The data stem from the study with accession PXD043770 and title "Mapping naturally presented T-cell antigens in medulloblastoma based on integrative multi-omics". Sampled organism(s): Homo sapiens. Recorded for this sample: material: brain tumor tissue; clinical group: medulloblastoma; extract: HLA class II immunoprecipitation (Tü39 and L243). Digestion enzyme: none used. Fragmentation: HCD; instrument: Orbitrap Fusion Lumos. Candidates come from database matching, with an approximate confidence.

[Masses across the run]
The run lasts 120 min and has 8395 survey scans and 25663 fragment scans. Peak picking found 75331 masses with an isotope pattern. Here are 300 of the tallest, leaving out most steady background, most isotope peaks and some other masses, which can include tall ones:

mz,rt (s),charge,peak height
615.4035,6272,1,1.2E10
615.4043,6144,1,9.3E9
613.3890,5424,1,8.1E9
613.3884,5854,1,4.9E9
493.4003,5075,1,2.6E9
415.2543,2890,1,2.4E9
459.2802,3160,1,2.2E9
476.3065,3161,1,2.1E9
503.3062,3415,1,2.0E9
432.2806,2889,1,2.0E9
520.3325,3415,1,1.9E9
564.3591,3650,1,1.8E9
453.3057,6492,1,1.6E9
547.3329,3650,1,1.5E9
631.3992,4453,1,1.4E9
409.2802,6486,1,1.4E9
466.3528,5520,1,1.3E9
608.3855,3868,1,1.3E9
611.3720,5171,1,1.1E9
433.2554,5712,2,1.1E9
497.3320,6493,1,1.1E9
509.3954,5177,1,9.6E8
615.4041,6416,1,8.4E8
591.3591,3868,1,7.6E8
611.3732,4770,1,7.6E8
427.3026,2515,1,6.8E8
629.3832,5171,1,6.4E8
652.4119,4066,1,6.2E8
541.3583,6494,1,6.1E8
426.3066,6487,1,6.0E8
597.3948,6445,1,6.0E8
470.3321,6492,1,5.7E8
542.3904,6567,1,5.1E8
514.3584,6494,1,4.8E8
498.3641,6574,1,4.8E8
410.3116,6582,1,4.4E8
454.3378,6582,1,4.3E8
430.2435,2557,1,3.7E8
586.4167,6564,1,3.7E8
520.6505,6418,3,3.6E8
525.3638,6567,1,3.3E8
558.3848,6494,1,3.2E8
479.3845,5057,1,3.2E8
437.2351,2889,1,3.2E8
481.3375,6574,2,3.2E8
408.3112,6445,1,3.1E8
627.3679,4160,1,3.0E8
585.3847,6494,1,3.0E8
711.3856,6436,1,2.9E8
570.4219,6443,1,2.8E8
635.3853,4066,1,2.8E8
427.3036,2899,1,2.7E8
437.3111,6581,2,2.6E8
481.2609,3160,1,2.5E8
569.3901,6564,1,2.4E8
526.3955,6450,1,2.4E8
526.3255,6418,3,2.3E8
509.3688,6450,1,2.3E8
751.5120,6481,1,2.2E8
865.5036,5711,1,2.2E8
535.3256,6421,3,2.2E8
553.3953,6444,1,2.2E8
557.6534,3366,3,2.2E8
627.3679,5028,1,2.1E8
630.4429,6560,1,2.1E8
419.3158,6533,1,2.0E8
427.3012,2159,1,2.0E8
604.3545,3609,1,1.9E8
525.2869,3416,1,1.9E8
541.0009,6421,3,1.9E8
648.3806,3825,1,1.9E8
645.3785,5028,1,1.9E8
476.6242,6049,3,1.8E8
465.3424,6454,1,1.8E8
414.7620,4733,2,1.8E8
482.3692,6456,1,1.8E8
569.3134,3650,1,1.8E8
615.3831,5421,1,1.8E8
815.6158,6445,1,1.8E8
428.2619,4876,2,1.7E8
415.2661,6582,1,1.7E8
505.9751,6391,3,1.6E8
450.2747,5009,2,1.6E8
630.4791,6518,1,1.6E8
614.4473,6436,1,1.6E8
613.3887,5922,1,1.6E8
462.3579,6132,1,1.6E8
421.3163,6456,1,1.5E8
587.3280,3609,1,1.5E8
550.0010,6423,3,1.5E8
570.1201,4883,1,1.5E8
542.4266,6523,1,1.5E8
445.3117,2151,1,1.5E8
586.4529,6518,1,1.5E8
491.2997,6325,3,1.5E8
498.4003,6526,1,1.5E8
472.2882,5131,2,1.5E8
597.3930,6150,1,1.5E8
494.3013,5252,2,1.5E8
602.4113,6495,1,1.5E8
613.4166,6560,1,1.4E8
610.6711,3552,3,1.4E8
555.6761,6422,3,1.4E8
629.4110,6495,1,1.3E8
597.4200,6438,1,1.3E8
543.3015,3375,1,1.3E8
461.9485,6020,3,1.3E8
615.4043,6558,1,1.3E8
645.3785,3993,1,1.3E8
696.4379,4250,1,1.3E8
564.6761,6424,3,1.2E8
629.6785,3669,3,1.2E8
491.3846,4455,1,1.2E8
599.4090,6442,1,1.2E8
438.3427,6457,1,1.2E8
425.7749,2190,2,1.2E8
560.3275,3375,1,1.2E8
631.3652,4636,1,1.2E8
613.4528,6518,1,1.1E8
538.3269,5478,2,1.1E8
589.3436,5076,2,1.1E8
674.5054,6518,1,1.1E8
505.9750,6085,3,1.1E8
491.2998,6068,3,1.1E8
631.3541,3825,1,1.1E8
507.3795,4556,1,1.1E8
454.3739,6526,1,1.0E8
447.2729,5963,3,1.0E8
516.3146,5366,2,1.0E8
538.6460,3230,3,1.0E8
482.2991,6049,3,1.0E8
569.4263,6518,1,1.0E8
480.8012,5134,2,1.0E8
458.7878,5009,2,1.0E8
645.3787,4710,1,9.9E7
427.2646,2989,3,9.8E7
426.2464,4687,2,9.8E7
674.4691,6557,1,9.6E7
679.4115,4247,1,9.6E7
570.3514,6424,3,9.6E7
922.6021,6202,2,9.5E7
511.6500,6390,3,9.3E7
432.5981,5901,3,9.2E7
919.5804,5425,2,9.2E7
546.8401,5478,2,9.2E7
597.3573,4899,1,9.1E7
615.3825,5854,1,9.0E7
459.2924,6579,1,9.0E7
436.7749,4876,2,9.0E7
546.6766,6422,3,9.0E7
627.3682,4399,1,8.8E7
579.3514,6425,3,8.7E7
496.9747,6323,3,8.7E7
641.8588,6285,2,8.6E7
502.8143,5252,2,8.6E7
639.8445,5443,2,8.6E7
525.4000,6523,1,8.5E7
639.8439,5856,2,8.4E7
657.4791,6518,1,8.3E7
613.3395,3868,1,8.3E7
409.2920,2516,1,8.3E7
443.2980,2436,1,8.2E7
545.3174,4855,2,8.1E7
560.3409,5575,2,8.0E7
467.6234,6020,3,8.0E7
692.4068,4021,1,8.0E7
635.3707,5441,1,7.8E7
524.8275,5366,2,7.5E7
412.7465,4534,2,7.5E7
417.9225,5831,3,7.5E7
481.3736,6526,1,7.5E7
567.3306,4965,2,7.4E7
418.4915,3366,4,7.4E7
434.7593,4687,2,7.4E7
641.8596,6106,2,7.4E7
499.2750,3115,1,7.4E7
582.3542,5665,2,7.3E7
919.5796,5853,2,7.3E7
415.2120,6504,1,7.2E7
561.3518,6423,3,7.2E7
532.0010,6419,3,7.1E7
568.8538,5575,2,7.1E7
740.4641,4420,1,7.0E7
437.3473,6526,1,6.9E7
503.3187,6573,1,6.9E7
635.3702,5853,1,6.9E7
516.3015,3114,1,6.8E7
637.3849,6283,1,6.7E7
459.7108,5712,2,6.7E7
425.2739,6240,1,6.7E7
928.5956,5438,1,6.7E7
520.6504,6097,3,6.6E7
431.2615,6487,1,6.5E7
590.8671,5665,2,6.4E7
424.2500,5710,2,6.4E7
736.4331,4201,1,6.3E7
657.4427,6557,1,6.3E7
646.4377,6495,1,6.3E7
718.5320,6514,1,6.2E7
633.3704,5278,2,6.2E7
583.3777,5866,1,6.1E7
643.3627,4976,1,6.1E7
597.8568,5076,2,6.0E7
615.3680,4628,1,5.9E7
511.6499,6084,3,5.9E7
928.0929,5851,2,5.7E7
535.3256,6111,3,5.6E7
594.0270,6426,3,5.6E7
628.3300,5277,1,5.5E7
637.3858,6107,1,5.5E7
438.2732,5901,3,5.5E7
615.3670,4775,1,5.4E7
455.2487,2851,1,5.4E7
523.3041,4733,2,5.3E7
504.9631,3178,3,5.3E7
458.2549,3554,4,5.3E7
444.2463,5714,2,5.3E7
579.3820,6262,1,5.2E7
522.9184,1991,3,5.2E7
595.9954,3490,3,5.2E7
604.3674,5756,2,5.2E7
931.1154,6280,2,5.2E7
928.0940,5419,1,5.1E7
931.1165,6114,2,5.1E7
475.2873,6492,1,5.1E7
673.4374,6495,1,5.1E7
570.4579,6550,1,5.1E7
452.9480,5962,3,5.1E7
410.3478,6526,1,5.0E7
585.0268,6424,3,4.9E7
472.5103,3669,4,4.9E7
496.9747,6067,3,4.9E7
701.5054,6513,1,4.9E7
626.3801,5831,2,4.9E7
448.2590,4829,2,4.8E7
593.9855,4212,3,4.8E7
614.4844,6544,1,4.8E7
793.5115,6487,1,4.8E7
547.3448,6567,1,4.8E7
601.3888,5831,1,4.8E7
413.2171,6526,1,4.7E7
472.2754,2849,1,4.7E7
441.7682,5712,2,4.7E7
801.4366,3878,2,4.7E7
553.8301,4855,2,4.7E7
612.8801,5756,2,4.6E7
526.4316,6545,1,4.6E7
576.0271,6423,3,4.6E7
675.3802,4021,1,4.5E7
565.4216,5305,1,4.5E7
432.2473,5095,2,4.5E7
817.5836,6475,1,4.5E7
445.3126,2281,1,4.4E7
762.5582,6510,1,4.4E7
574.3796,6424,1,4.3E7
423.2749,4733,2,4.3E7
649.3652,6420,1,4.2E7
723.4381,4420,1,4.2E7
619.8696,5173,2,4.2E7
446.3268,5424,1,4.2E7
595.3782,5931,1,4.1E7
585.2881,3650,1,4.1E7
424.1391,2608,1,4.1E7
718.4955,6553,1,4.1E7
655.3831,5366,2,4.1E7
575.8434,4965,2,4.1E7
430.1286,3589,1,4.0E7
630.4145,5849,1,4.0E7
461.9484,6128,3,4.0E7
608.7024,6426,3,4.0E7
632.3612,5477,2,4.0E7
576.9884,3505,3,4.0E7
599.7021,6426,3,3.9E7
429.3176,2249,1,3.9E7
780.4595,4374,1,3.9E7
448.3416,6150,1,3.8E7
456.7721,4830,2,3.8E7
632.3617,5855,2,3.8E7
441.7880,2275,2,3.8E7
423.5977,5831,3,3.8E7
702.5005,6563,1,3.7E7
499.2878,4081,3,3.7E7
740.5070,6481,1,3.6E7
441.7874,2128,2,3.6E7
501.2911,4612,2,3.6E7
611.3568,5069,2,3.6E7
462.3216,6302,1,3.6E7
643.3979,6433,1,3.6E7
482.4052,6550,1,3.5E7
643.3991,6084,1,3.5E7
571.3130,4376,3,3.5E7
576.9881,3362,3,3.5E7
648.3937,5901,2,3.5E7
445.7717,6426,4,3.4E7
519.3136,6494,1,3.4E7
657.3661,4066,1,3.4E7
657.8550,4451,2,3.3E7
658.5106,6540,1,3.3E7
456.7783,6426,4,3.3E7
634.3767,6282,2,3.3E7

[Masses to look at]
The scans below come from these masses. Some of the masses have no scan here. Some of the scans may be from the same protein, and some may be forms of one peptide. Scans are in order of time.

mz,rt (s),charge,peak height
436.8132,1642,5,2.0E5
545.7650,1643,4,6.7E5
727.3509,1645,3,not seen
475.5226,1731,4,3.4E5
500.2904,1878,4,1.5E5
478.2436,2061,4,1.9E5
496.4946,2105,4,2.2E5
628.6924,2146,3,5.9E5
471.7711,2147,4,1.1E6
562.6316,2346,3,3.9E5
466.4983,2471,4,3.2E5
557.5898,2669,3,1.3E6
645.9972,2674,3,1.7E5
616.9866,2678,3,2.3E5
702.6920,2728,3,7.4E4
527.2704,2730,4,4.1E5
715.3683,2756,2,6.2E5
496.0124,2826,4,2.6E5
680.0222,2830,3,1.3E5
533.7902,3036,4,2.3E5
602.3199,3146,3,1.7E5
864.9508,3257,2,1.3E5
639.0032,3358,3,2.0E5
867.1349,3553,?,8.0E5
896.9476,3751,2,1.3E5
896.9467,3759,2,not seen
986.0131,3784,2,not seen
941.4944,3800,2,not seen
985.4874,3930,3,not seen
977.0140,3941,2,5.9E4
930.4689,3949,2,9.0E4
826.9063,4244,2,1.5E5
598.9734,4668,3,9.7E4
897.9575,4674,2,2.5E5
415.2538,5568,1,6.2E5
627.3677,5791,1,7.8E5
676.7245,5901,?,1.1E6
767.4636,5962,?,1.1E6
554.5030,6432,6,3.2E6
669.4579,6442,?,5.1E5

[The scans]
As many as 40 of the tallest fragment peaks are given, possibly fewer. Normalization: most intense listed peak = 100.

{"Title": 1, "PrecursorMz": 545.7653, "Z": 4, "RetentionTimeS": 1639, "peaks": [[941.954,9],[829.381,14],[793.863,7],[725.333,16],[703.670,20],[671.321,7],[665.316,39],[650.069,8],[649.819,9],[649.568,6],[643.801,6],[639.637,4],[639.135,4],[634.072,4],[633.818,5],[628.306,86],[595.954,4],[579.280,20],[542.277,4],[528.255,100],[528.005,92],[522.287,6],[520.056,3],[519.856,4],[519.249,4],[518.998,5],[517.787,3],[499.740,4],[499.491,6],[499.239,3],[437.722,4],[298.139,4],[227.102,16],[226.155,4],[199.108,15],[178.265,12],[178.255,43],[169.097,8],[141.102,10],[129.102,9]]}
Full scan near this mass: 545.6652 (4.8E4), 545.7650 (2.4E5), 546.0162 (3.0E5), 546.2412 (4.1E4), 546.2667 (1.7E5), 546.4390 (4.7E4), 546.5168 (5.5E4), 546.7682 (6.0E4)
Candidate sequences:
* APEPKAHYEPADRAREVED (99%)
Peak assignments: 437.722 [y7^2], 579.280 [y10^2 +PAD], 643.801 [y11^2 +E], 725.333 [y12^2 +Y], 793.863 [y13^2 +H], 829.381 [y14^2 +A], 595.954 [y15^3 +K], 941.954 [y16^2 +P], 628.306 [y16^3], 671.321 [y17^3 +E], 703.670 [y18^3 +P], 528.005 [y18^4], 169.097 [b2 +AP], 298.139 [b3 +E], 141.102 [a2], 528.255 [y18^4 isotope]

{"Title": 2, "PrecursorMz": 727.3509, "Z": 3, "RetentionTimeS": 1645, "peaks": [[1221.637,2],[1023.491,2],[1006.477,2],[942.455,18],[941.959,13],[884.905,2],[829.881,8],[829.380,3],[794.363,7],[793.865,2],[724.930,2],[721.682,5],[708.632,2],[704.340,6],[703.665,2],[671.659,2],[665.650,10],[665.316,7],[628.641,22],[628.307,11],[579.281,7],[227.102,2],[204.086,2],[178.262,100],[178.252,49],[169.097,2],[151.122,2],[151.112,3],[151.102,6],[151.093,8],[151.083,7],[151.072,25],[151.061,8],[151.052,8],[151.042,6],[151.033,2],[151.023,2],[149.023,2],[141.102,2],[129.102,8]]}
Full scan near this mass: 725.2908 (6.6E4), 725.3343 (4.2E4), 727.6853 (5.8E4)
The same neutral mass as scan 1, at another charge and at about the same time. Shared peaks include that scan's b2, y10^2, y13^2, y14^2, y16^2 and y16^3.
Candidate sequences:
* APEPKAHYEPADRAREVED (90%)
Peak assignments: 579.281 [y10^2], 793.865 [y13^2 +HYE], 829.380 [y14^2 +A], 941.959 [y16^2 +PK], 628.307 [y16^3], 1006.477 [y17^2 +E], 169.097 [b2 +AP], 1023.491 [b9], 141.102 [a2], 721.682 [p-17^3], 628.641 [y16^3 isotope], 942.455 [y16^2 isotope]

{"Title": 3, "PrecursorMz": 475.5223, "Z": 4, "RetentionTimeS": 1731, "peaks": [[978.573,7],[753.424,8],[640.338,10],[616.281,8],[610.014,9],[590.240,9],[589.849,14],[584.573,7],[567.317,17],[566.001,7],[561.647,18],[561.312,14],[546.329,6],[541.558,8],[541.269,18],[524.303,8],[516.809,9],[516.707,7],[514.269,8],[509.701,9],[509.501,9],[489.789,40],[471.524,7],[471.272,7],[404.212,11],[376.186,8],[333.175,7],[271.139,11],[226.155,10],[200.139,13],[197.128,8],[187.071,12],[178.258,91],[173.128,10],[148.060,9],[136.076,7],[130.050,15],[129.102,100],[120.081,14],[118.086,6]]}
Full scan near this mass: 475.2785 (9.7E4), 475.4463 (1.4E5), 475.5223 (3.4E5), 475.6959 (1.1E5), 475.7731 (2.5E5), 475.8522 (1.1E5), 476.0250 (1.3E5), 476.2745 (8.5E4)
Candidate sequences:
* AKETYKSLPKLVHAKEG (99%)
Peak assignments: 333.175 [y3 +KEG], 404.212 [y4 +A], 541.269 [y5 +H], 271.139 [y5^2], 640.338 [y6 +V], 753.424 [y7 +L], 978.573 [y9 +PK], 489.789 [y9^2], 546.329 [y10^2 +L], 589.849 [y11^2 +S], 524.303 [y14^3 +TYK], 567.317 [y15^3 +E], 610.014 [y16^3 +K], 200.139 [b2 +AK], 187.071 [y2-18], 471.272 [p-17^4], 136.076 [immonium Y], 471.524 [p-17^4 isotope]

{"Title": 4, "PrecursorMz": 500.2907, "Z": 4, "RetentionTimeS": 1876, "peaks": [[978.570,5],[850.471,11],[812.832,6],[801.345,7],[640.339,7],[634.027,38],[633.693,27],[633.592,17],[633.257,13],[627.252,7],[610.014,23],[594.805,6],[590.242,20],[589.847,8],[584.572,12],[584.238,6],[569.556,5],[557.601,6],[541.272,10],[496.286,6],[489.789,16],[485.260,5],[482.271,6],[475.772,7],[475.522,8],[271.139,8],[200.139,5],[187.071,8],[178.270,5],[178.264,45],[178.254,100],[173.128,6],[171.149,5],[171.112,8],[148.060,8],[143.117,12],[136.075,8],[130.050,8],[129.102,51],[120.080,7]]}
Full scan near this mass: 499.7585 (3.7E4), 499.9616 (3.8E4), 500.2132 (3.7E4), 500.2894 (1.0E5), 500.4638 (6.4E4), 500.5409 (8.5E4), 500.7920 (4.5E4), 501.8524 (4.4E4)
Against scan 3, the neutral mass is about 99.07 Da heavier. The peaks in common include that scan's y5, y5^2, y6, y9, y9^2, y11^2 and y16^3.
Candidate sequences:
* VAKETYKSLPKLVHAKEG (90%)
Peak assignments: 541.272 [y5], 271.139 [y5^2], 640.339 [y6 +V], 978.570 [y9 +PKL], 489.789 [y9^2], 589.847 [y11^2 +SL], 850.471 [y15^2], 610.014 [y16^3 +K], 633.693 [y17^3 +A], 475.522 [y17^4], 171.112 [b2 +VA], 187.071 [y2-18], 143.117 [a2], 136.075 [immonium Y], 475.772 [y17^4 isotope], 634.027 [y17^3 isotope]

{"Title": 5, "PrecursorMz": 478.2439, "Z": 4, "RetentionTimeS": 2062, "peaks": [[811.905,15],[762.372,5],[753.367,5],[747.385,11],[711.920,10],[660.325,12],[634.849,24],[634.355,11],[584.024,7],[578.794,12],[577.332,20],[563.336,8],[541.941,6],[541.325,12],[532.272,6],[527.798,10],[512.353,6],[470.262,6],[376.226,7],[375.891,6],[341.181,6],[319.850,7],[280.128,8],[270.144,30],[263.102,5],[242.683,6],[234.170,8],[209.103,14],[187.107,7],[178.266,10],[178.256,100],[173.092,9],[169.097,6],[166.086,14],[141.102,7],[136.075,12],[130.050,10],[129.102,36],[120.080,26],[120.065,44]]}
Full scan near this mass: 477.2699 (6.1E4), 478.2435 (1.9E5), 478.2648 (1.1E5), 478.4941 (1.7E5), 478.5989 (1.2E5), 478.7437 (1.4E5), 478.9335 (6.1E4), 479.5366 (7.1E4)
Candidate sequences: no reliable match

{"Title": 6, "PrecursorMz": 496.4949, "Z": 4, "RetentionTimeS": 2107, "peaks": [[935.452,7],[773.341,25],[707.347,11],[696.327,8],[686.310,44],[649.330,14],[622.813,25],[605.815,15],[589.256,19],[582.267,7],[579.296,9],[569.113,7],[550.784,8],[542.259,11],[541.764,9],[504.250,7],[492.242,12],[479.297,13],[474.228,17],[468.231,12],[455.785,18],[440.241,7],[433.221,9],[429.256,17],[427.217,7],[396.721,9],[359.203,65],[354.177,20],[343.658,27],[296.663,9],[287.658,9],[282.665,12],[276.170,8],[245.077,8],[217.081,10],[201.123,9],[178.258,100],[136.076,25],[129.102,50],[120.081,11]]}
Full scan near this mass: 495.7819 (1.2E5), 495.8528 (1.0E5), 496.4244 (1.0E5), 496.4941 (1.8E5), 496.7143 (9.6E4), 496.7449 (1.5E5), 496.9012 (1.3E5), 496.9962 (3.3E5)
Candidate sequences:
* RSGKYDLDFKSPDDPSR (99%)
Peak assignments: 359.203 [y3 +PSR], 474.228 [y4 +D], 589.256 [y5 +D], 686.310 [y6 +P], 343.658 [y6^2], 773.341 [y7 +S], 582.267 [y10^2 +DFK], 696.327 [y12^2 +DL], 429.256 [b4], 296.663 [b5^2 +Y], 707.347 [b6 +D], 354.177 [b6^2], 935.452 [b8 +LD], 468.231 [b8^2], 541.764 [b9^2 +F], 605.815 [b10^2 +K], 649.330 [b11^2 +S], 433.221 [b11^3], 542.259 [b14^3 +PDD], 287.658 [b5-18^2], 492.242 [p-17^4], 276.170 [internal FK], 120.081 [immonium F], 136.076 [immonium Y]

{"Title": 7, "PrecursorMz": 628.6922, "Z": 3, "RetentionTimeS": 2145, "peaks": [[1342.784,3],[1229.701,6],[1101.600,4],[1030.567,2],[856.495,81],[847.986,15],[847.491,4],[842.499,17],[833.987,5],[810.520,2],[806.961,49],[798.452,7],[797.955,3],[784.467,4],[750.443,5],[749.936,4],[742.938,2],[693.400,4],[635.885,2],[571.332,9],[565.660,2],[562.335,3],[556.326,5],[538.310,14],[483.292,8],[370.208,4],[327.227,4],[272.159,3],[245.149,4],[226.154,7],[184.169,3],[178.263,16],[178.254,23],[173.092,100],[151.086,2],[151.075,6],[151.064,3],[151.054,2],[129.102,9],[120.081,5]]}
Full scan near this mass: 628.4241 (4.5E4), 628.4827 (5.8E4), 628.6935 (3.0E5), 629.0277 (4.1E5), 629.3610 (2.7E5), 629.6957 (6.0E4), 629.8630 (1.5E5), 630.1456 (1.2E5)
Candidate sequences:
* SGPKIKAKKQGFDLNVPG (90%)
Peak assignments: 173.092 [y2 +PG], 272.159 [y3 +V], 370.208 [b4], 483.292 [b5 +I], 810.520 [b8 +KAK], 635.885 [b12^2], 693.400 [b13^2 +D], 749.936 [b14^2 +L], 806.961 [b15^2 +N], 856.495 [b16^2 +V], 797.955 [b15-18^2], 798.452 [b15-17^2], 847.491 [b16-18^2], 847.986 [b16-17^2], 226.154 [internal PK], 120.081 [immonium F], 750.443 [b14^2 isotope]

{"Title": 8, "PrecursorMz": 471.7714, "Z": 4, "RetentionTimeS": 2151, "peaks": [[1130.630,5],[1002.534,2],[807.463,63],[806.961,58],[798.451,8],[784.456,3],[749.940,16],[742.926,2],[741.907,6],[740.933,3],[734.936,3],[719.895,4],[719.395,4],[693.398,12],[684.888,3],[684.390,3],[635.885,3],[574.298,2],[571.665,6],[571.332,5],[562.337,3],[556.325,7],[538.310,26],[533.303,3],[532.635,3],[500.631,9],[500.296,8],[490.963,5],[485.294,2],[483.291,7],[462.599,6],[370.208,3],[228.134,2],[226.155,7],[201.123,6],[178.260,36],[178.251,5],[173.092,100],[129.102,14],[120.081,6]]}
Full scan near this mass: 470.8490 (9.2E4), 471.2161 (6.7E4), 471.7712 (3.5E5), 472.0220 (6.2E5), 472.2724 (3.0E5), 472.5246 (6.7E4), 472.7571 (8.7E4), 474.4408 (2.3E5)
The same neutral mass as scan 7, at another charge and at about the same time. Shared peaks include that scan's b4, b5, b12^2, b13^2, b14^2, b15^2 and y2.
Candidate sequences:
* SGPKIKAKKQGFDLNVPG (90%)
Peak assignments: 173.092 [y2 +PG], 370.208 [b4], 483.291 [b5 +I], 635.885 [b12^2], 693.398 [b13^2 +D], 462.599 [b13^3], 749.940 [b14^2 +L], 500.296 [b14^3], 806.961 [b15^2 +N], 538.310 [b15^3], 571.332 [b16^3 +V], 684.390 [b13-18^2], 684.888 [b13-17^2], 740.933 [b14-18^2], 798.451 [b15-17^2], 226.155 [internal PK], 228.134 [internal LN], 120.081 [immonium F], 500.631 [b14^3 isotope], 571.665 [b16^3 isotope], 807.463 [b15^2 isotope]

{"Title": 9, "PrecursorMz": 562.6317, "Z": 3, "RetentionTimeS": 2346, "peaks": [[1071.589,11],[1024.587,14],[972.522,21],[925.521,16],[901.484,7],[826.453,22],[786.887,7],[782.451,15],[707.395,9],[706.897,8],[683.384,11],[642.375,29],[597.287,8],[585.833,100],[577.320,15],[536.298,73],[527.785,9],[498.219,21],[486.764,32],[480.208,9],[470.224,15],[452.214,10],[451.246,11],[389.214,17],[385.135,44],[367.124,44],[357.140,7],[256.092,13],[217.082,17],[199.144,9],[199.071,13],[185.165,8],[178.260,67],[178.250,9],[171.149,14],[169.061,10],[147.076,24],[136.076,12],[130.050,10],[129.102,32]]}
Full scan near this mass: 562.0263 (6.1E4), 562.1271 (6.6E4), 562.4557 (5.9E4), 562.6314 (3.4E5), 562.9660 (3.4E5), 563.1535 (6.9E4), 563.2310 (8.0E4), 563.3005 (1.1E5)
Candidate sequences:
* EGSEIVVAGRIADNKQ (99%)
Peak assignments: 147.076 [y1 +Q], 389.214 [y3 +NK], 901.484 [y8], 451.246 [y8^2], 972.522 [y9 +A], 486.764 [y9^2], 1071.589 [y10 +V], 536.298 [y10^2], 585.833 [y11^2 +V], 642.375 [y12^2 +I], 706.897 [y13^2 +E], 130.050 [y1-17], 826.453 [y7-18], 527.785 [y10-17^2], 577.320 [y11-17^2], 169.061 [b2-18], 256.092 [b3-18], 385.135 [b4-18], 498.219 [b5-18], 597.287 [b6-18], 171.149 [internal VV-28], 199.071 [internal SE-18], 199.144 [internal VV], 217.082 [internal SE], 707.395 [y13^2 isotope]

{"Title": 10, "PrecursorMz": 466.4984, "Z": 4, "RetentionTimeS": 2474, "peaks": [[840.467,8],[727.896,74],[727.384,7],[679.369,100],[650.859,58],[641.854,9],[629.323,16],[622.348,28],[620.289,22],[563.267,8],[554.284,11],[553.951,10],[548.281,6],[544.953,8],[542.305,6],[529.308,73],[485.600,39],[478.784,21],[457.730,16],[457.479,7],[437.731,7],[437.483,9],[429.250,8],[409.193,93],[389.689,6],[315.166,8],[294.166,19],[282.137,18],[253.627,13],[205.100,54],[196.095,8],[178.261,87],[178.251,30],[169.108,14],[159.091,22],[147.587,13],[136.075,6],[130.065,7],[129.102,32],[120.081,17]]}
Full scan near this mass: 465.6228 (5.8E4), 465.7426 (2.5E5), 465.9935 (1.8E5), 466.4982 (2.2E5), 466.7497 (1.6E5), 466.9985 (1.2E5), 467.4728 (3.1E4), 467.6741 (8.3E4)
Candidate sequences:
* RHDPGGWTVIQRRLDG (99%)
Peak assignments: 429.250 [y7^2], 478.784 [y8^2 +V], 529.308 [y9^2 +T], 622.348 [y10^2 +W], 650.859 [y11^2 +G], 679.369 [y12^2 +G], 727.896 [y13^2 +P], 485.600 [y13^3], 294.166 [b2 +RH], 147.587 [b2^2], 409.193 [b3 +D], 205.100 [b3^2], 253.627 [b4^2 +P], 563.267 [b5 +G], 282.137 [b5^2], 620.289 [b6 +G], 727.384 [y6-17], 840.467 [y7-17], 641.854 [y11-18^2], 196.095 [b3-18^2], 159.091 [immonium W]

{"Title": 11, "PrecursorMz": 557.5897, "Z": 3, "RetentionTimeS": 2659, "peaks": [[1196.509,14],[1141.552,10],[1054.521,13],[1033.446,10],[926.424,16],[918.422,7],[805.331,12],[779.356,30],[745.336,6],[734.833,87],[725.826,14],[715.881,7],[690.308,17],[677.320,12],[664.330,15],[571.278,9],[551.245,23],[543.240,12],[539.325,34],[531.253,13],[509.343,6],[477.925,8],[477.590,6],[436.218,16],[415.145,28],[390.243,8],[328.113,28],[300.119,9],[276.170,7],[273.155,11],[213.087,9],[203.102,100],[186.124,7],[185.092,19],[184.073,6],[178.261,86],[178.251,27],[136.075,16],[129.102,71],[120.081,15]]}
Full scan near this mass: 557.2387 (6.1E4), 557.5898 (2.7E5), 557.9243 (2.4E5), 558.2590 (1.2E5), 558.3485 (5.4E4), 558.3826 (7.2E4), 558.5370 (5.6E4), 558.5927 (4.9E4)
Candidate sequences:
* SGKYDLDFKSPDDPS (99%)
Peak assignments: 203.102 [y2 +PS], 745.336 [y7], 273.155 [b3 +SGK], 436.218 [b4 +Y], 551.245 [b5 +D], 664.330 [b6 +L], 779.356 [b7 +D], 926.424 [b8 +F], 1054.521 [b9 +K], 1141.552 [b10 +S], 571.278 [b10^2], 677.320 [b12^2 +PD], 734.833 [b13^2 +D], 185.092 [y2-18], 300.119 [y3-18], 415.145 [y4-18], 725.826 [b13-18^2], 186.124 [internal GK], 213.087 [internal PD], 276.170 [internal FK], 328.113 [internal PDD], 120.081 [immonium F], 136.075 [immonium Y]

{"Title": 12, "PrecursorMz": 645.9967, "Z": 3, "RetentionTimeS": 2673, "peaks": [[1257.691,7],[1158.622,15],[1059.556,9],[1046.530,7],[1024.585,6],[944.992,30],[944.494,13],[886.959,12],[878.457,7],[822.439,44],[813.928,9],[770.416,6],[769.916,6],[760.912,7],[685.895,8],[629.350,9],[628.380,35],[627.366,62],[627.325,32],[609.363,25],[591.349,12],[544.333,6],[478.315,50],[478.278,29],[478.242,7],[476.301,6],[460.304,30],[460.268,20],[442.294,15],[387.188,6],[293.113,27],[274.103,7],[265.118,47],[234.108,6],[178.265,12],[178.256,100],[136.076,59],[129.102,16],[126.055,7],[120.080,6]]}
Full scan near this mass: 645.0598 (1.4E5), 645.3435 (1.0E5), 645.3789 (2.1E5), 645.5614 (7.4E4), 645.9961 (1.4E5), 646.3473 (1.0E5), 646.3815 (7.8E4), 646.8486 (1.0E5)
Candidate sequences:
* YEGSEIVVAGRIADNKQS (90%)
Peak assignments: 234.108 [y2 +QS], 1059.556 [y10], 1158.622 [y11 +V], 1257.691 [y12 +V], 629.350 [y12^2], 685.895 [y13^2 +I], 822.439 [y16^2 +GSE], 886.959 [y17^2 +E], 293.113 [b2 +YE], 813.928 [y16-17^2], 265.118 [a2], 274.103 [internal EGS], 387.188 [internal GSEI], 136.076 [immonium Y]

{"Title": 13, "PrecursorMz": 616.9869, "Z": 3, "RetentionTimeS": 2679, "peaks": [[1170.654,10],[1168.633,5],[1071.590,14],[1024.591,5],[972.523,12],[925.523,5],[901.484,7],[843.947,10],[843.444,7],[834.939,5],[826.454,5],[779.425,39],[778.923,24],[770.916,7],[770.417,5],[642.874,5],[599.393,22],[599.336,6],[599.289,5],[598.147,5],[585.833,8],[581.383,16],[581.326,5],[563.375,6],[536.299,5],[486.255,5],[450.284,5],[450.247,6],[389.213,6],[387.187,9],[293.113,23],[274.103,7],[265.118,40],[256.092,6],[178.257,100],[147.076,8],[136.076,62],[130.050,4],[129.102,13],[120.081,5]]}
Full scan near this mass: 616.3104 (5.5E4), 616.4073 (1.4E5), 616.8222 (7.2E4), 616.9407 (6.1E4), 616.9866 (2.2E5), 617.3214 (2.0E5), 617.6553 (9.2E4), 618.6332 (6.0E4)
Compared with scan 12, this peptide measures about 87.03 Da lighter. The peaks in common include that scan's b2. Moved by the same mass, divided by the ion's charge: scan 12's y2 to 147.076 (y1 here), y10 to 972.523 (y9 here), y11 to 1071.590 (y10 here), y12 to 1170.654 (y11 here), y12^2 to 585.833 (y11^2 here).
Candidate sequences:
* YEGSEIVVAGRIADNKQ (99%)
Peak assignments: 147.076 [y1 +Q], 389.213 [y3 +NK], 901.484 [y8], 972.523 [y9 +A], 1071.590 [y10 +V], 536.299 [y10^2], 1170.654 [y11 +V], 585.833 [y11^2], 778.923 [y15^2], 843.444 [y16^2 +E], 293.113 [b2 +YE], 130.050 [y1-17], 826.454 [y7-18], 770.417 [y15-17^2], 265.118 [a2], 256.092 [internal EGS-18], 274.103 [internal EGS], 387.187 [internal GSEI], 136.076 [immonium Y], 770.916 [y15-17^2 isotope], 779.425 [y15^2 isotope], 843.947 [y16^2 isotope]

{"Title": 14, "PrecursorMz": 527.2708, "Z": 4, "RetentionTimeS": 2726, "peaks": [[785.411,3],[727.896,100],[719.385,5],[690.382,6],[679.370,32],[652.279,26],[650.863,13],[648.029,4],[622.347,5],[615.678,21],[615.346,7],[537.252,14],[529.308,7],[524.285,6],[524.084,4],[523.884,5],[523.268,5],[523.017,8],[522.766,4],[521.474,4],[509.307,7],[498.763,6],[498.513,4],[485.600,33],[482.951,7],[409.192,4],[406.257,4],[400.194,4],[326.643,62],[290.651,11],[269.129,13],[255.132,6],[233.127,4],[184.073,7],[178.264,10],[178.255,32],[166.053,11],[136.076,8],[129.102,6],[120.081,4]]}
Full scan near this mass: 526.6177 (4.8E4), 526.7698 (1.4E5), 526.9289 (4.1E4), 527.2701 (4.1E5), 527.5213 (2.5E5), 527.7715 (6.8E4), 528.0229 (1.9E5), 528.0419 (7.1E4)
Against scan 10, the neutral mass is about 243.09 Da heavier. The peaks in common include scan 10's y9^2, y10^2, y11^2, y12^2, y13^2 and y13^3. Moved by the same mass, divided by the ion's charge: that scan's b2 to 537.252 (b4 here), b2^2 to 269.129 (b4^2 here), b3 to 652.279 (b5 here), b3^2 to 326.643 (b5^2 here).
Candidate sequences:
* DQRHDPGGWTVIQRRLDG (90%)
Peak assignments: 529.308 [y9^2], 622.347 [y10^2 +W], 650.863 [y11^2 +G], 679.370 [y12^2 +G], 727.896 [y13^2 +P], 485.600 [y13^3], 785.411 [y14^2 +D], 498.513 [y17^4 +QRH], 400.194 [b3 +DQR], 537.252 [b4 +H], 269.129 [b4^2], 652.279 [b5 +D], 326.643 [b5^2], 719.385 [y13-17^2], 522.766 [p-18^4], 523.017 [p-17^4], 409.192 [internal RHD], 498.763 [y17^4 isotope], 523.268 [p-17^4 isotope]

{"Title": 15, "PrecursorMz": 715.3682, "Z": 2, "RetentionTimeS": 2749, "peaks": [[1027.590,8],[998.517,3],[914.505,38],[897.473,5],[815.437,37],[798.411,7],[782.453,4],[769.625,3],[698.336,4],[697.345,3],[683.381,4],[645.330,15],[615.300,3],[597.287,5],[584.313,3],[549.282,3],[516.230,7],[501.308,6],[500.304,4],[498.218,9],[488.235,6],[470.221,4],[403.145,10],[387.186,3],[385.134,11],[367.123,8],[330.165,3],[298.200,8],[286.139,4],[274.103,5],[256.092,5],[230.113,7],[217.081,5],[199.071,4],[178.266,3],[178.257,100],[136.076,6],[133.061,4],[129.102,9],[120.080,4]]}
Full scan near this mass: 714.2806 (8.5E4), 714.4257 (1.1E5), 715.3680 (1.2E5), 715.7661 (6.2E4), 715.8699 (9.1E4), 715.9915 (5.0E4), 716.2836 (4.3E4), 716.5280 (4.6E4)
Relative to scan 9, the neutral mass is about 256.15 Da lighter. Moved by the same mass: scan 9's y3 to 133.061 (y1 here), y8 to 645.330 (y6 here), y10 to 815.437 (y8 here).
Candidate sequences:
* EGSEIVVAGRIADN (98%)
Peak assignments: 133.061 [y1 +N], 645.330 [y6], 815.437 [y8 +VA], 914.505 [y9 +V], 1027.590 [y10 +I], 274.103 [b3 +EGS], 403.145 [b4 +E], 516.230 [b5 +I], 615.300 [b6 +V], 998.517 [b10], 798.411 [y8-17], 897.473 [y9-17], 256.092 [b3-18], 385.134 [b4-18], 498.218 [b5-18], 597.287 [b6-18], 488.235 [a5], 199.071 [internal SE-18], 217.081 [internal SE], 330.165 [internal SEI], 387.186 [internal GSEI]

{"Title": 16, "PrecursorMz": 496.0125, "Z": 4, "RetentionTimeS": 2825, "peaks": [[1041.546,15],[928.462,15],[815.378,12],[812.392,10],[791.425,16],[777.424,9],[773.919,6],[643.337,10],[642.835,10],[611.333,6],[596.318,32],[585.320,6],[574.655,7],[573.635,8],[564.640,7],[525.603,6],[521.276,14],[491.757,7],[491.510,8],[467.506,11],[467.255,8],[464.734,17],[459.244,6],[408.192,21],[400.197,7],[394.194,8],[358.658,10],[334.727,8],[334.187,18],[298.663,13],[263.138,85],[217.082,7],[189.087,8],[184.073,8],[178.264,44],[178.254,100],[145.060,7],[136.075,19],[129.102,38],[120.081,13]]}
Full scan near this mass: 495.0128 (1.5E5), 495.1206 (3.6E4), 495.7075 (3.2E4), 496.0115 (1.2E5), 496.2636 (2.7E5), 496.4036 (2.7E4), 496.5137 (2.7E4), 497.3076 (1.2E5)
Candidate sequences:
* DGSHRYVILKSEPVHPF (99%)
Peak assignments: 263.138 [y2 +PF], 400.197 [y3 +H], 596.318 [y5 +PV], 298.663 [y5^2], 812.392 [y7 +SE], 574.655 [y14^3], 467.255 [y16^4 +GS], 358.658 [b6^2], 815.378 [b7 +V], 408.192 [b7^2], 928.462 [b8 +I], 464.734 [b8^2], 1041.546 [b9 +L], 521.276 [b9^2], 585.320 [b10^2 +K], 791.425 [b14^2], 573.635 [b15^3 +H], 145.060 [a2], 491.510 [p-18^4], 491.757 [p-17^4], 189.087 [internal SE-28], 217.082 [internal SE], 334.187 [internal PVH], 120.081 [immonium F], 136.075 [immonium Y], 467.506 [y16^4 isotope]

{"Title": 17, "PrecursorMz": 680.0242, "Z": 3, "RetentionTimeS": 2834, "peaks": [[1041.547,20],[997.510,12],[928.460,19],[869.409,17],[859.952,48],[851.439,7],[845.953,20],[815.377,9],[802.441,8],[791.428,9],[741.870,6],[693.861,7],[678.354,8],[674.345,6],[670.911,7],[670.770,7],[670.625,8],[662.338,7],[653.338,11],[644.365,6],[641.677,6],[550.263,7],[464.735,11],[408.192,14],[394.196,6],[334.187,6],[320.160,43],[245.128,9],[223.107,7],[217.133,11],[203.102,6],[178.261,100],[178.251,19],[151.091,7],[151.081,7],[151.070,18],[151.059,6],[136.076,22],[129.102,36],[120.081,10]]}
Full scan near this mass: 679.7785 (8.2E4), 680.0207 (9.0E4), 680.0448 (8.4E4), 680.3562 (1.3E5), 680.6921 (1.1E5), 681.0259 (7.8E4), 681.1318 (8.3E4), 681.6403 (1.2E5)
Compared with scan 16, this peptide measures about 57.03 Da heavier. Shared peaks include that scan's b7, b7^2, b8, b8^2, b9 and b14^2. Shifted by that mass: that scan's y2 to 320.160 (y3 here), y5 to 653.338 (y6 here), y7 to 869.409 (y8 here).
Candidate sequences:
* DGSHRYVILKSEPVHPFG (90%)
Peak assignments: 223.107 [y2 +FG], 320.160 [y3 +P], 653.338 [y6 +PVH], 869.409 [y8 +SE], 997.510 [y9 +K], 641.677 [y17^3], 815.377 [b7], 408.192 [b7^2], 928.460 [b8 +I], 464.735 [b8^2], 1041.547 [b9 +L], 791.428 [b14^2], 859.952 [b15^2 +H], 851.439 [b15-17^2], 674.345 [p-17^3], 217.133 [internal PF-28], 245.128 [internal PF], 334.187 [internal PVH], 120.081 [immonium F], 136.076 [immonium Y]

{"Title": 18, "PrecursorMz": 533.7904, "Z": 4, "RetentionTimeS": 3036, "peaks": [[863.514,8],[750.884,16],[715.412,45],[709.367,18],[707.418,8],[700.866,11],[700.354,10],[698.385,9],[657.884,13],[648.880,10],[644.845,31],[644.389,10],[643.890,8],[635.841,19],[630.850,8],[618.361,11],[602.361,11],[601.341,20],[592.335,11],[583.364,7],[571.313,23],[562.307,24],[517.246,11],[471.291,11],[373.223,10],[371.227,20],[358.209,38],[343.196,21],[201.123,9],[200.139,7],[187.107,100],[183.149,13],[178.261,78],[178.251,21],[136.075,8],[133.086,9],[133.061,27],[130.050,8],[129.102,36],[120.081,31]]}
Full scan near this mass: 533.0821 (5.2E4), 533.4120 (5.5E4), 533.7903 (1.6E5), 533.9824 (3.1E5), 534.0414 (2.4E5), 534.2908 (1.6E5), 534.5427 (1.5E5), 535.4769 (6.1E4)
Candidate sequences:
* EGKEKKVNIDFEPFKPIN (90%)
Peak assignments: 133.061 [y1 +N], 343.196 [y3 +PI], 471.291 [y4 +K], 618.361 [y5 +F], 715.412 [y6 +P], 358.209 [y6^2], 571.313 [b10^2], 644.845 [b11^2 +F], 709.367 [b12^2 +E], 698.385 [y6-17], 562.307 [b10-18^2], 635.841 [b11-18^2], 373.223 [internal PFK], 120.081 [immonium F]

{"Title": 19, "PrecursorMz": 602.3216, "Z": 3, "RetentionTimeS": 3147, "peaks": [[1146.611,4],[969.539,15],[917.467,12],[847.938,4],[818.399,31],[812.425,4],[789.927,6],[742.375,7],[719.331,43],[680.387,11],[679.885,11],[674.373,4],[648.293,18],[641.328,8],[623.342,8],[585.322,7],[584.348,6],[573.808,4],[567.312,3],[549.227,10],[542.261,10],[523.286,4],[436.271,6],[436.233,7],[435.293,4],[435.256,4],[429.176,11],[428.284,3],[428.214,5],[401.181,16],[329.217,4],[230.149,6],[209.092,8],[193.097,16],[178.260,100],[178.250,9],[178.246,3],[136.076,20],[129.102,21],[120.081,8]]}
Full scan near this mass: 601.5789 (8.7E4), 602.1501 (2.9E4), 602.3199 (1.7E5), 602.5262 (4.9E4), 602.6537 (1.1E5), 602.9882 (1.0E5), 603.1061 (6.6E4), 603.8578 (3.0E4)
Candidate sequences:
* EPGYLVTKVVAVDRDSG (99%)
Peak assignments: 549.227 [y5], 648.293 [y6 +V], 719.331 [y7 +A], 818.399 [y8 +V], 917.467 [y9 +V], 523.286 [y10^2 +K], 1146.611 [y11 +T], 573.808 [y11^2], 623.342 [y12^2 +V], 679.885 [y13^2 +L], 789.927 [y15^2 +GY], 209.092 [b2-18], 429.176 [b4-18], 542.261 [b5-18], 641.328 [b6-18], 742.375 [b7-18], 436.233 [b8-17^2], 969.539 [b9-18], 230.149 [internal TK], 329.217 [internal VTK], 428.284 [internal VTKV], 136.076 [immonium Y], 680.387 [y13^2 isotope]

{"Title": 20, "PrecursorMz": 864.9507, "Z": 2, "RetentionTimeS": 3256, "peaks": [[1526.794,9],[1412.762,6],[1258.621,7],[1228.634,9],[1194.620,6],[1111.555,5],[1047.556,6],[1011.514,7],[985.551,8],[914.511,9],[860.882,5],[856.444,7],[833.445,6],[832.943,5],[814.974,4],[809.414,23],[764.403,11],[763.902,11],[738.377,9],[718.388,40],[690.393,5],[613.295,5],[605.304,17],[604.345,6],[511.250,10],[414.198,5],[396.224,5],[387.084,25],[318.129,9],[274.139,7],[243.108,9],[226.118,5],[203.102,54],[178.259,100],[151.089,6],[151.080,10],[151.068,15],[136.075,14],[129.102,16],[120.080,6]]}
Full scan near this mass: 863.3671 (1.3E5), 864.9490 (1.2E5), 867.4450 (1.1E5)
Candidate sequences:
* NGAYKAIPVAQDLNAPS (99%)
Peak assignments: 203.102 [y2 +PS], 274.139 [y3 +A], 1011.514 [y10], 243.108 [b3 +NGA], 605.304 [b6 +YKA], 718.388 [b7 +I], 914.511 [b9 +PV], 985.551 [b10 +A], 1228.634 [b12 +QD], 1526.794 [b15 +LNA], 763.902 [b15^2], 690.393 [a7], 856.444 [p-17^2], 396.224 [internal PVAQ], 414.198 [internal VAQD], 511.250 [internal PVAQD], 136.075 [immonium Y], 764.403 [b15^2 isotope]

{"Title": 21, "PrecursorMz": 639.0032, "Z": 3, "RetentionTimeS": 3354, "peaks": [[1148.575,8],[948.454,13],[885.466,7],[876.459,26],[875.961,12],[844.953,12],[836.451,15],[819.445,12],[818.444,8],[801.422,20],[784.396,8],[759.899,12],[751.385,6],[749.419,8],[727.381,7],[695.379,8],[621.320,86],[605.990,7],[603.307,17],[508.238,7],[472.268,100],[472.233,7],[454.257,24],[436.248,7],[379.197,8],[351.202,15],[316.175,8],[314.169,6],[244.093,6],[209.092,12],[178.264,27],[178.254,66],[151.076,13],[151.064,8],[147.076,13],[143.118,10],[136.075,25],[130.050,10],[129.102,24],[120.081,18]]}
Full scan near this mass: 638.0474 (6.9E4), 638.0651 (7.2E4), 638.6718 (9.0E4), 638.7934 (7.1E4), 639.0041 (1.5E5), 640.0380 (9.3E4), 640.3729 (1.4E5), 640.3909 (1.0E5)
Candidate sequences:
* EPAVEKISIM[+15.9949]AERLANQ (90%)
Peak assignments: 147.076 [y1 +Q], 801.422 [y7], 948.454 [y8 +M[+15.9949]], 1148.575 [y10 +SI], 695.379 [y12^2 +KI], 759.899 [y13^2 +E], 844.953 [y15^2 +AV], 130.050 [y1-17], 244.093 [y2-17], 784.396 [y7-17], 751.385 [y13-17^2], 209.092 [b2-18], 379.197 [b4-18], 508.238 [b5-18], 749.419 [b7-18], 836.451 [b8-18], 875.961 [b16-18^2], 876.459 [b16-17^2]

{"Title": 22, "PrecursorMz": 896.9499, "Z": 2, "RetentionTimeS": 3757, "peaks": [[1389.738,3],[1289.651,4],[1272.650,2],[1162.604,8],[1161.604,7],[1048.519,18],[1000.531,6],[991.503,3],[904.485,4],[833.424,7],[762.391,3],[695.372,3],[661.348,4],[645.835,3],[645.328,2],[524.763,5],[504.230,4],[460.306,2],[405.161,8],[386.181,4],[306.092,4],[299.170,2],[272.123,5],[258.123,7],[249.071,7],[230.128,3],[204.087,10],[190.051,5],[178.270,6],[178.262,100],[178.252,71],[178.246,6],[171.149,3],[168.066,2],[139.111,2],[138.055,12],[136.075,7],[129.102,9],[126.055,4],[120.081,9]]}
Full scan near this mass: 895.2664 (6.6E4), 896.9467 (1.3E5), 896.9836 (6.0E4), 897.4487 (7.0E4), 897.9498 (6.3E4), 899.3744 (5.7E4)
Candidate sequences:
* AWQKFTASAGIQVVGDD (99%)
Peak assignments: 249.071 [y2 +DD], 306.092 [y3 +G], 405.161 [y4 +V], 504.230 [y5 +V], 258.123 [b2 +AW], 386.181 [b3 +Q], 661.348 [b5 +KF], 762.391 [b6 +T], 833.424 [b7 +A], 991.503 [b9 +SA], 1048.519 [b10 +G], 524.763 [b10^2], 1161.604 [b11 +I], 1289.651 [b12 +Q], 645.328 [b12^2], 230.128 [a2], 272.123 [internal VGD], 299.170 [internal GIQ], 120.081 [immonium F], 645.835 [b12^2 isotope], 1162.604 [b11 isotope]

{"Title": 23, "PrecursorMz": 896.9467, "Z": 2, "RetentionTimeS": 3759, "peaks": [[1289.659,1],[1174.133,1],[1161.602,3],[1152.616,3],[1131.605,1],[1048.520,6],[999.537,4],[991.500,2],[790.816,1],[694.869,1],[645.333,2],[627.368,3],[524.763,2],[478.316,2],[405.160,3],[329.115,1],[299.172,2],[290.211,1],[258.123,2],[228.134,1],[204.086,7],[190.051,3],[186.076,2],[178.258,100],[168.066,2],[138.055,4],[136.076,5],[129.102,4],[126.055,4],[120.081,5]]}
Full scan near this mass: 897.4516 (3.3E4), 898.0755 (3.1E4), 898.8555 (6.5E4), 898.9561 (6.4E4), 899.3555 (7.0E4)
Same precursor as scan 22 and at about the same time. Recurring here: that scan's b2, b9, b10, b10^2, b11, b12, b12^2 and y4.
Candidate sequences:
* AWQKFTASAGIQVVGDD (90%)
Peak assignments: 405.160 [y4], 258.123 [b2 +AW], 991.500 [b9], 1048.520 [b10 +G], 524.763 [b10^2], 1161.602 [b11 +I], 1289.659 [b12 +Q], 645.333 [b12^2], 694.869 [b13^2 +V], 120.081 [immonium F]

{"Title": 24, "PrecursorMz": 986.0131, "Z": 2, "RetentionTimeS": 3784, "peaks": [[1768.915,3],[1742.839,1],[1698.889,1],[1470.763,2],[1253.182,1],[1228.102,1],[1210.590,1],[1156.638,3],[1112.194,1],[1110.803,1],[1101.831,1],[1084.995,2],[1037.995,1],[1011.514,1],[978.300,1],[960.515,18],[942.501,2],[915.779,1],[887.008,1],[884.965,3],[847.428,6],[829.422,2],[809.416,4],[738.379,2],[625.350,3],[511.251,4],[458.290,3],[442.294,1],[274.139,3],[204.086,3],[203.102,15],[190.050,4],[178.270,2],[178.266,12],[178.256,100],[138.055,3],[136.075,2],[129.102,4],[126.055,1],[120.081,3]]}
Against scan 20, the neutral mass is about 242.12 Da heavier. Recurring here: scan 20's y2, y3 and y10. Moved by the same mass: scan 20's b6 to 847.428 (b8 here), b7 to 960.515 (b9 here), b9 to 1156.638 (b11 here), b12 to 1470.763 (b14 here), b15 to 1768.915 (b17 here).
Candidate sequences:
* ELNGAYKAIPVAQDLNAPS (90%)
Peak assignments: 203.102 [y2 +PS], 274.139 [y3 +A], 1011.514 [y10], 847.428 [b8], 960.515 [b9 +I], 1156.638 [b11 +PV], 1470.763 [b14 +AQD], 1768.915 [b17 +LNA], 884.965 [b17^2], 829.422 [b8-18], 942.501 [b9-18], 511.251 [internal PVAQD], 136.075 [immonium Y]

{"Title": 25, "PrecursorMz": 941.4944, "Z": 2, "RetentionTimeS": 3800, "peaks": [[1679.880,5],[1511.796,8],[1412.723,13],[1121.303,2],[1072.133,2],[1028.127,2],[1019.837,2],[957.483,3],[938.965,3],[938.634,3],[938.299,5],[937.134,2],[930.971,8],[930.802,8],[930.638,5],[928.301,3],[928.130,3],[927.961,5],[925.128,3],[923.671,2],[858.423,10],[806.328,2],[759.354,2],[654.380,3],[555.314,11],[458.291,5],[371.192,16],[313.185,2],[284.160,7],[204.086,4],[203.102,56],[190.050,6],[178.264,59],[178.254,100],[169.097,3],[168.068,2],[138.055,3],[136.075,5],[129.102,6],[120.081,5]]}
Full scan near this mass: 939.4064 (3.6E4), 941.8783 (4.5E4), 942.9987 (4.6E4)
Candidate sequences:
* AVAAELVSADKIEDVPAPS (90%)
Peak assignments: 203.102 [y2 +PS], 371.192 [y4 +PA], 313.185 [b4], 555.314 [b6 +EL], 654.380 [b7 +V], 1412.723 [b14], 1511.796 [b15 +V], 1679.880 [b17 +PA]

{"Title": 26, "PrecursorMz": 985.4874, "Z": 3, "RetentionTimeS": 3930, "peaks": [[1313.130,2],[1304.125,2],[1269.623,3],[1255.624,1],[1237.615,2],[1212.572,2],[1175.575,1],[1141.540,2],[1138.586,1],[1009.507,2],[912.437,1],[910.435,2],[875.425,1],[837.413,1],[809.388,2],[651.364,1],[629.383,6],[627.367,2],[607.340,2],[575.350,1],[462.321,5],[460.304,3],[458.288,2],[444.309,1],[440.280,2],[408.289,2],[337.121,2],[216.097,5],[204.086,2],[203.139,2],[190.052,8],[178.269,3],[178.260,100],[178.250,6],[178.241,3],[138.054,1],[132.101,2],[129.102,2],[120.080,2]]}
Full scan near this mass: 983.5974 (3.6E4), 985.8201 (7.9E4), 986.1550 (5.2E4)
Candidate sequences: unassigned

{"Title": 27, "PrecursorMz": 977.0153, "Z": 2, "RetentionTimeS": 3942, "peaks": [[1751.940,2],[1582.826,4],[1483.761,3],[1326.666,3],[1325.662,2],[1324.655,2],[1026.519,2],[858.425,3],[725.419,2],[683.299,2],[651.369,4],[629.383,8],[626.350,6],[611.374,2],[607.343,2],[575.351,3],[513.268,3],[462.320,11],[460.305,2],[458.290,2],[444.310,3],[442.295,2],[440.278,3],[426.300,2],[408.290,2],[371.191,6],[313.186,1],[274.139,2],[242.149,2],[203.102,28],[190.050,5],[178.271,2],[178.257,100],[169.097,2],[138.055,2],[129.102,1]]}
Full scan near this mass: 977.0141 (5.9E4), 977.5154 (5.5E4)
Relative to scan 25, this peptide measures about 71.04 Da heavier. The peaks in common include scan 25's y2 and y4. Moved by the same mass: that scan's b6 to 626.350 (b7 here), b7 to 725.419 (b8 here), b14 to 1483.761 (b15 here), b15 to 1582.826 (b16 here).
Candidate sequences:
* AAVAAELVSADKIEDVPAPS (90%)
Peak assignments: 203.102 [y2 +PS], 274.139 [y3 +A], 371.191 [y4 +P], 242.149 [b3 +AAV], 313.186 [b4 +A], 513.268 [b6 +AE], 626.350 [b7 +L], 725.419 [b8 +V], 1483.761 [b15], 1582.826 [b16 +V]

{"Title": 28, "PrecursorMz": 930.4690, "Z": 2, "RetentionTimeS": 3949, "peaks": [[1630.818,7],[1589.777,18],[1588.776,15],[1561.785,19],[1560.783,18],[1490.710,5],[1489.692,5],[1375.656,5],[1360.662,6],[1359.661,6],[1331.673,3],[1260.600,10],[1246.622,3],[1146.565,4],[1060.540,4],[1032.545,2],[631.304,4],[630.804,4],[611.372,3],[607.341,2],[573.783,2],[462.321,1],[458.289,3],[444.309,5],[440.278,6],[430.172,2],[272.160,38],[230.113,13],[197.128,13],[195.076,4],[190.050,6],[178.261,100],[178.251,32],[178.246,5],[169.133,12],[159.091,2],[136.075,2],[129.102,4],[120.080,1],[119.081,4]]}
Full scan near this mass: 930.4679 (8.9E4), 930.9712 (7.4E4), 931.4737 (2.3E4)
Candidate sequences:
* TQPEYRVSVWENVPVG (90%)
Peak assignments: 272.160 [y3 +PVG], 1630.818 [y14], 230.113 [b2 +TQ], 1060.540 [b9], 1246.622 [b10 +W], 1375.656 [b11 +E], 1489.692 [b12 +N], 1588.776 [b13 +V], 1032.545 [a9], 1560.783 [a13], 430.172 [internal WEN], 136.075 [immonium Y], 159.091 [immonium W], 1561.785 [a13 isotope], 1589.777 [b13 isotope]

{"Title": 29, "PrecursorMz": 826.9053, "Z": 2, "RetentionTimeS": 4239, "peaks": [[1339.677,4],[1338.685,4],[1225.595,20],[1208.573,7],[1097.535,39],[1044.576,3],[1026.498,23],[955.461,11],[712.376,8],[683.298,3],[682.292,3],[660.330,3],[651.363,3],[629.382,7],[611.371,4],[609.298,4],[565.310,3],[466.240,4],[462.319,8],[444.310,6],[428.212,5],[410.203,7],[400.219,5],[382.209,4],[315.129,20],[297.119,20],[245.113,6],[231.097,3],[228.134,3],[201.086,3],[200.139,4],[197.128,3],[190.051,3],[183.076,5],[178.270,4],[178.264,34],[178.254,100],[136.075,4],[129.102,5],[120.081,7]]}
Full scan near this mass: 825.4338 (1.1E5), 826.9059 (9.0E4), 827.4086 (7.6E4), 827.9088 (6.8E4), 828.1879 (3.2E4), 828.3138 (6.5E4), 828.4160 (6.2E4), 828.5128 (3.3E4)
Candidate sequences:
* EANLQAAQDFVRGFS (99%)
Peak assignments: 466.240 [y4], 565.310 [y5 +V], 712.376 [y6 +F], 955.461 [y8 +QD], 1026.498 [y9 +A], 1097.535 [y10 +A], 1225.595 [y11 +Q], 1338.685 [y12 +L], 201.086 [b2 +EA], 315.129 [b3 +N], 428.212 [b4 +L], 1208.573 [y11-17], 183.076 [b2-18], 297.119 [b3-18], 410.203 [b4-18], 609.298 [b6-18], 400.219 [a4], 200.139 [internal NL-28], 228.134 [internal NL], 120.081 [immonium F]

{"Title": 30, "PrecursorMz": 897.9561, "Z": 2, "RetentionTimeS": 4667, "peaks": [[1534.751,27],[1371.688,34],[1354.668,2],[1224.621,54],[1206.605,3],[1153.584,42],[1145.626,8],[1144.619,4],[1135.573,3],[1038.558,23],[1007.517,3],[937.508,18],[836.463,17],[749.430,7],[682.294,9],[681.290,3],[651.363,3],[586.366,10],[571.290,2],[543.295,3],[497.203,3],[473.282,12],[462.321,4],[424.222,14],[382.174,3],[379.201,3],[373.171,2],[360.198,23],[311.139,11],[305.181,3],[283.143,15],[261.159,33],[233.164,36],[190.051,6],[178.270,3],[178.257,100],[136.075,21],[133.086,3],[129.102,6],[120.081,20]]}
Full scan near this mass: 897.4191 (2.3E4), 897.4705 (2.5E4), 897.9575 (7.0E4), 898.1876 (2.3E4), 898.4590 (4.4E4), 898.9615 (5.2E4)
Candidate sequences:
* FIYFADTTSYLIGRQ (99%)
Peak assignments: 360.198 [y3 +GRQ], 473.282 [y4 +I], 586.366 [y5 +L], 749.430 [y6 +Y], 836.463 [y7 +S], 937.508 [y8 +T], 1038.558 [y9 +T], 1153.584 [y10 +D], 1224.621 [y11 +A], 1371.688 [y12 +F], 1534.751 [y13 +Y], 261.159 [b2 +FI], 424.222 [b3 +Y], 571.290 [b4 +F], 1135.573 [y10-18], 1206.605 [y11-18], 1354.668 [y12-17], 233.164 [a2], 543.295 [a4], 283.143 [internal YF-28], 311.139 [internal YF], 382.174 [internal YFA], 497.203 [internal YFAD], 120.081 [immonium F], 136.075 [immonium Y]

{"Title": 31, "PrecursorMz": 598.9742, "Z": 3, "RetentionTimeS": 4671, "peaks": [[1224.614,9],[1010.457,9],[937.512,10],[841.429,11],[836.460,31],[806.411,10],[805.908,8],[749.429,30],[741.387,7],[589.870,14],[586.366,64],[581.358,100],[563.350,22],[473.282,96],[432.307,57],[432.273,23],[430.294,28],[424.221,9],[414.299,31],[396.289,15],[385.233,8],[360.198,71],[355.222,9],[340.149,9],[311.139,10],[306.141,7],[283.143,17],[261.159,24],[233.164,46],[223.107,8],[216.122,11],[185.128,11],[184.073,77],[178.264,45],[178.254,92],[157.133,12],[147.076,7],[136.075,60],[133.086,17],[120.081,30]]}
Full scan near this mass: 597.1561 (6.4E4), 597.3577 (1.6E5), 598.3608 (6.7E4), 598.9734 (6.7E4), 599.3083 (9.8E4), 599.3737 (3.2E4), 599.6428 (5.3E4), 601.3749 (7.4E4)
Same neutral mass as scan 30, in a different charge state and at about the same time. The peaks in common include that scan's b3, y3, y4, y5, y6, y7, y8 and y11.
Candidate sequences:
* FIYFADTTSYLIGRQ (99%)
Peak assignments: 147.076 [y1 +Q], 360.198 [y3 +GR], 473.282 [y4 +I], 586.366 [y5 +L], 749.429 [y6 +Y], 836.460 [y7 +S], 937.512 [y8 +T], 1224.614 [y11 +ADT], 261.159 [b2 +FI], 424.221 [b3 +Y], 233.164 [a2], 283.143 [internal YF-28], 311.139 [internal YF], 120.081 [immonium F], 136.075 [immonium Y]

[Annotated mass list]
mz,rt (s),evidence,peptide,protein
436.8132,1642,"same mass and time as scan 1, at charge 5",APEPKAHYEPADRAREVED,MAP4K4
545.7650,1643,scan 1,APEPKAHYEPADRAREVED,MAP4K4
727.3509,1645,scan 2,APEPKAHYEPADRAREVED,MAP4K4
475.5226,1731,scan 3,AKETYKSLPKLVHAKEG,NRXN1
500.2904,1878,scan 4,VAKETYKSLPKLVHAKEG,NRXN1
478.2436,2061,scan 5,unassigned,-
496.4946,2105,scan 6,RSGKYDLDFKSPDDPSR,ENO1
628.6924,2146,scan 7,SGPKIKAKKQGFDLNVPG,AHNAK
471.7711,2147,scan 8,SGPKIKAKKQGFDLNVPG,AHNAK
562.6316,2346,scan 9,EGSEIVVAGRIADNKQ,ITIH1
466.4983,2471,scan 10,RHDPGGWTVIQRRLDG,ANGPTL2
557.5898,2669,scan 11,SGKYDLDFKSPDDPS,ENO1
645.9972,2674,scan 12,YEGSEIVVAGRIADNKQS,ITIH1
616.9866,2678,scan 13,YEGSEIVVAGRIADNKQ,ITIH1
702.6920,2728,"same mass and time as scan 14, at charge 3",DQRHDPGGWTVIQRRLDG,ANGPTL2
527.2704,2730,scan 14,DQRHDPGGWTVIQRRLDG,ANGPTL2
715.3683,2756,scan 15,EGSEIVVAGRIADN,ITIH1
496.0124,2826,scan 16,DGSHRYVILKSEPVHPF,LRP1
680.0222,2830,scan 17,DGSHRYVILKSEPVHPFG,LRP1
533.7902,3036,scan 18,EGKEKKVNIDFEPFKPIN,ETF1
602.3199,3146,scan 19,EPGYLVTKVVAVDRDSG,PCDHGA3 (or a close relative)
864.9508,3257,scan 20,NGAYKAIPVAQDLNAPS,SPP1
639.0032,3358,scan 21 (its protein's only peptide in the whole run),EPAVEKISIM[+15.9949]AERLANQ,LRPPRC (rests on one peptide)
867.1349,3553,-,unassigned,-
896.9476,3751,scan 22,AWQKFTASAGIQVVGDD,ENO1
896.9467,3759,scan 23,AWQKFTASAGIQVVGDD,ENO1
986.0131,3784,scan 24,ELNGAYKAIPVAQDLNAPS,SPP1
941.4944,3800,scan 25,AVAAELVSADKIEDVPAPS,NASP
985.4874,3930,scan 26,unassigned,-
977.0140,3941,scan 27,AAVAAELVSADKIEDVPAPS,NASP
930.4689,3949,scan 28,TQPEYRVSVWENVPVG,PCDHGA3
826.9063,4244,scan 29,EANLQAAQDFVRGFS,ITIH1
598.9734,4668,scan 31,FIYFADTTSYLIGRQ,LRP1
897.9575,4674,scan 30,FIYFADTTSYLIGRQ,LRP1
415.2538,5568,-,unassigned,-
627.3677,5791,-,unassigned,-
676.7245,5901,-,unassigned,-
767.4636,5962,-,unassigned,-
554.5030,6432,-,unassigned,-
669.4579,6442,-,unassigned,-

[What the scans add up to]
- Scans 3 and 4: 2 peptides of Neurexin-1 (NRXN1, Q9ULB1). These scans cover residues 1031-1048 of its 1477 residues.
- Scans 6, 11, 22 and 23: 3 peptides of Alpha-enolase (ENO1, P06733). These scans cover residues 253-269 and 303-319 of its 434 residues.
- Scans 9, 12, 13, 15 and 29: 5 peptides of Inter-alpha-trypsin inhibitor heavy chain H1 (ITIH1, P19827). These scans cover residues 349-363 and 504-521 of its 911 residues.
- Scans 10 and 14: 2 peptides of Angiopoietin-related protein 2 (ANGPTL2, Q9UKU9). These scans cover residues 308-325 of its 493 residues.
- Scans 16, 17, 30 and 31: 3 peptides of Prolow-density lipoprotein receptor-related protein 1 (LRP1, Q07954). These scans cover residues 572-586 and 2407-2424 of its 4544 residues.
- Scans 19 and 28: 2 peptides of Protocadherin gamma-A3 (PCDHGA3, Q9Y5H0). These scans cover residues 243-258 and 583-599 of its 932 residues. 1 of the peptides could also come from a close relative.
- Scans 20 and 24: 2 peptides of Osteopontin (SPP1, P10451). These scans cover residues 197-215 of its 314 residues.
- Scans 25 and 27: 2 peptides of Nuclear autoantigenic sperm protein (NASP, P49321). These scans cover residues 9-28 of its 788 residues.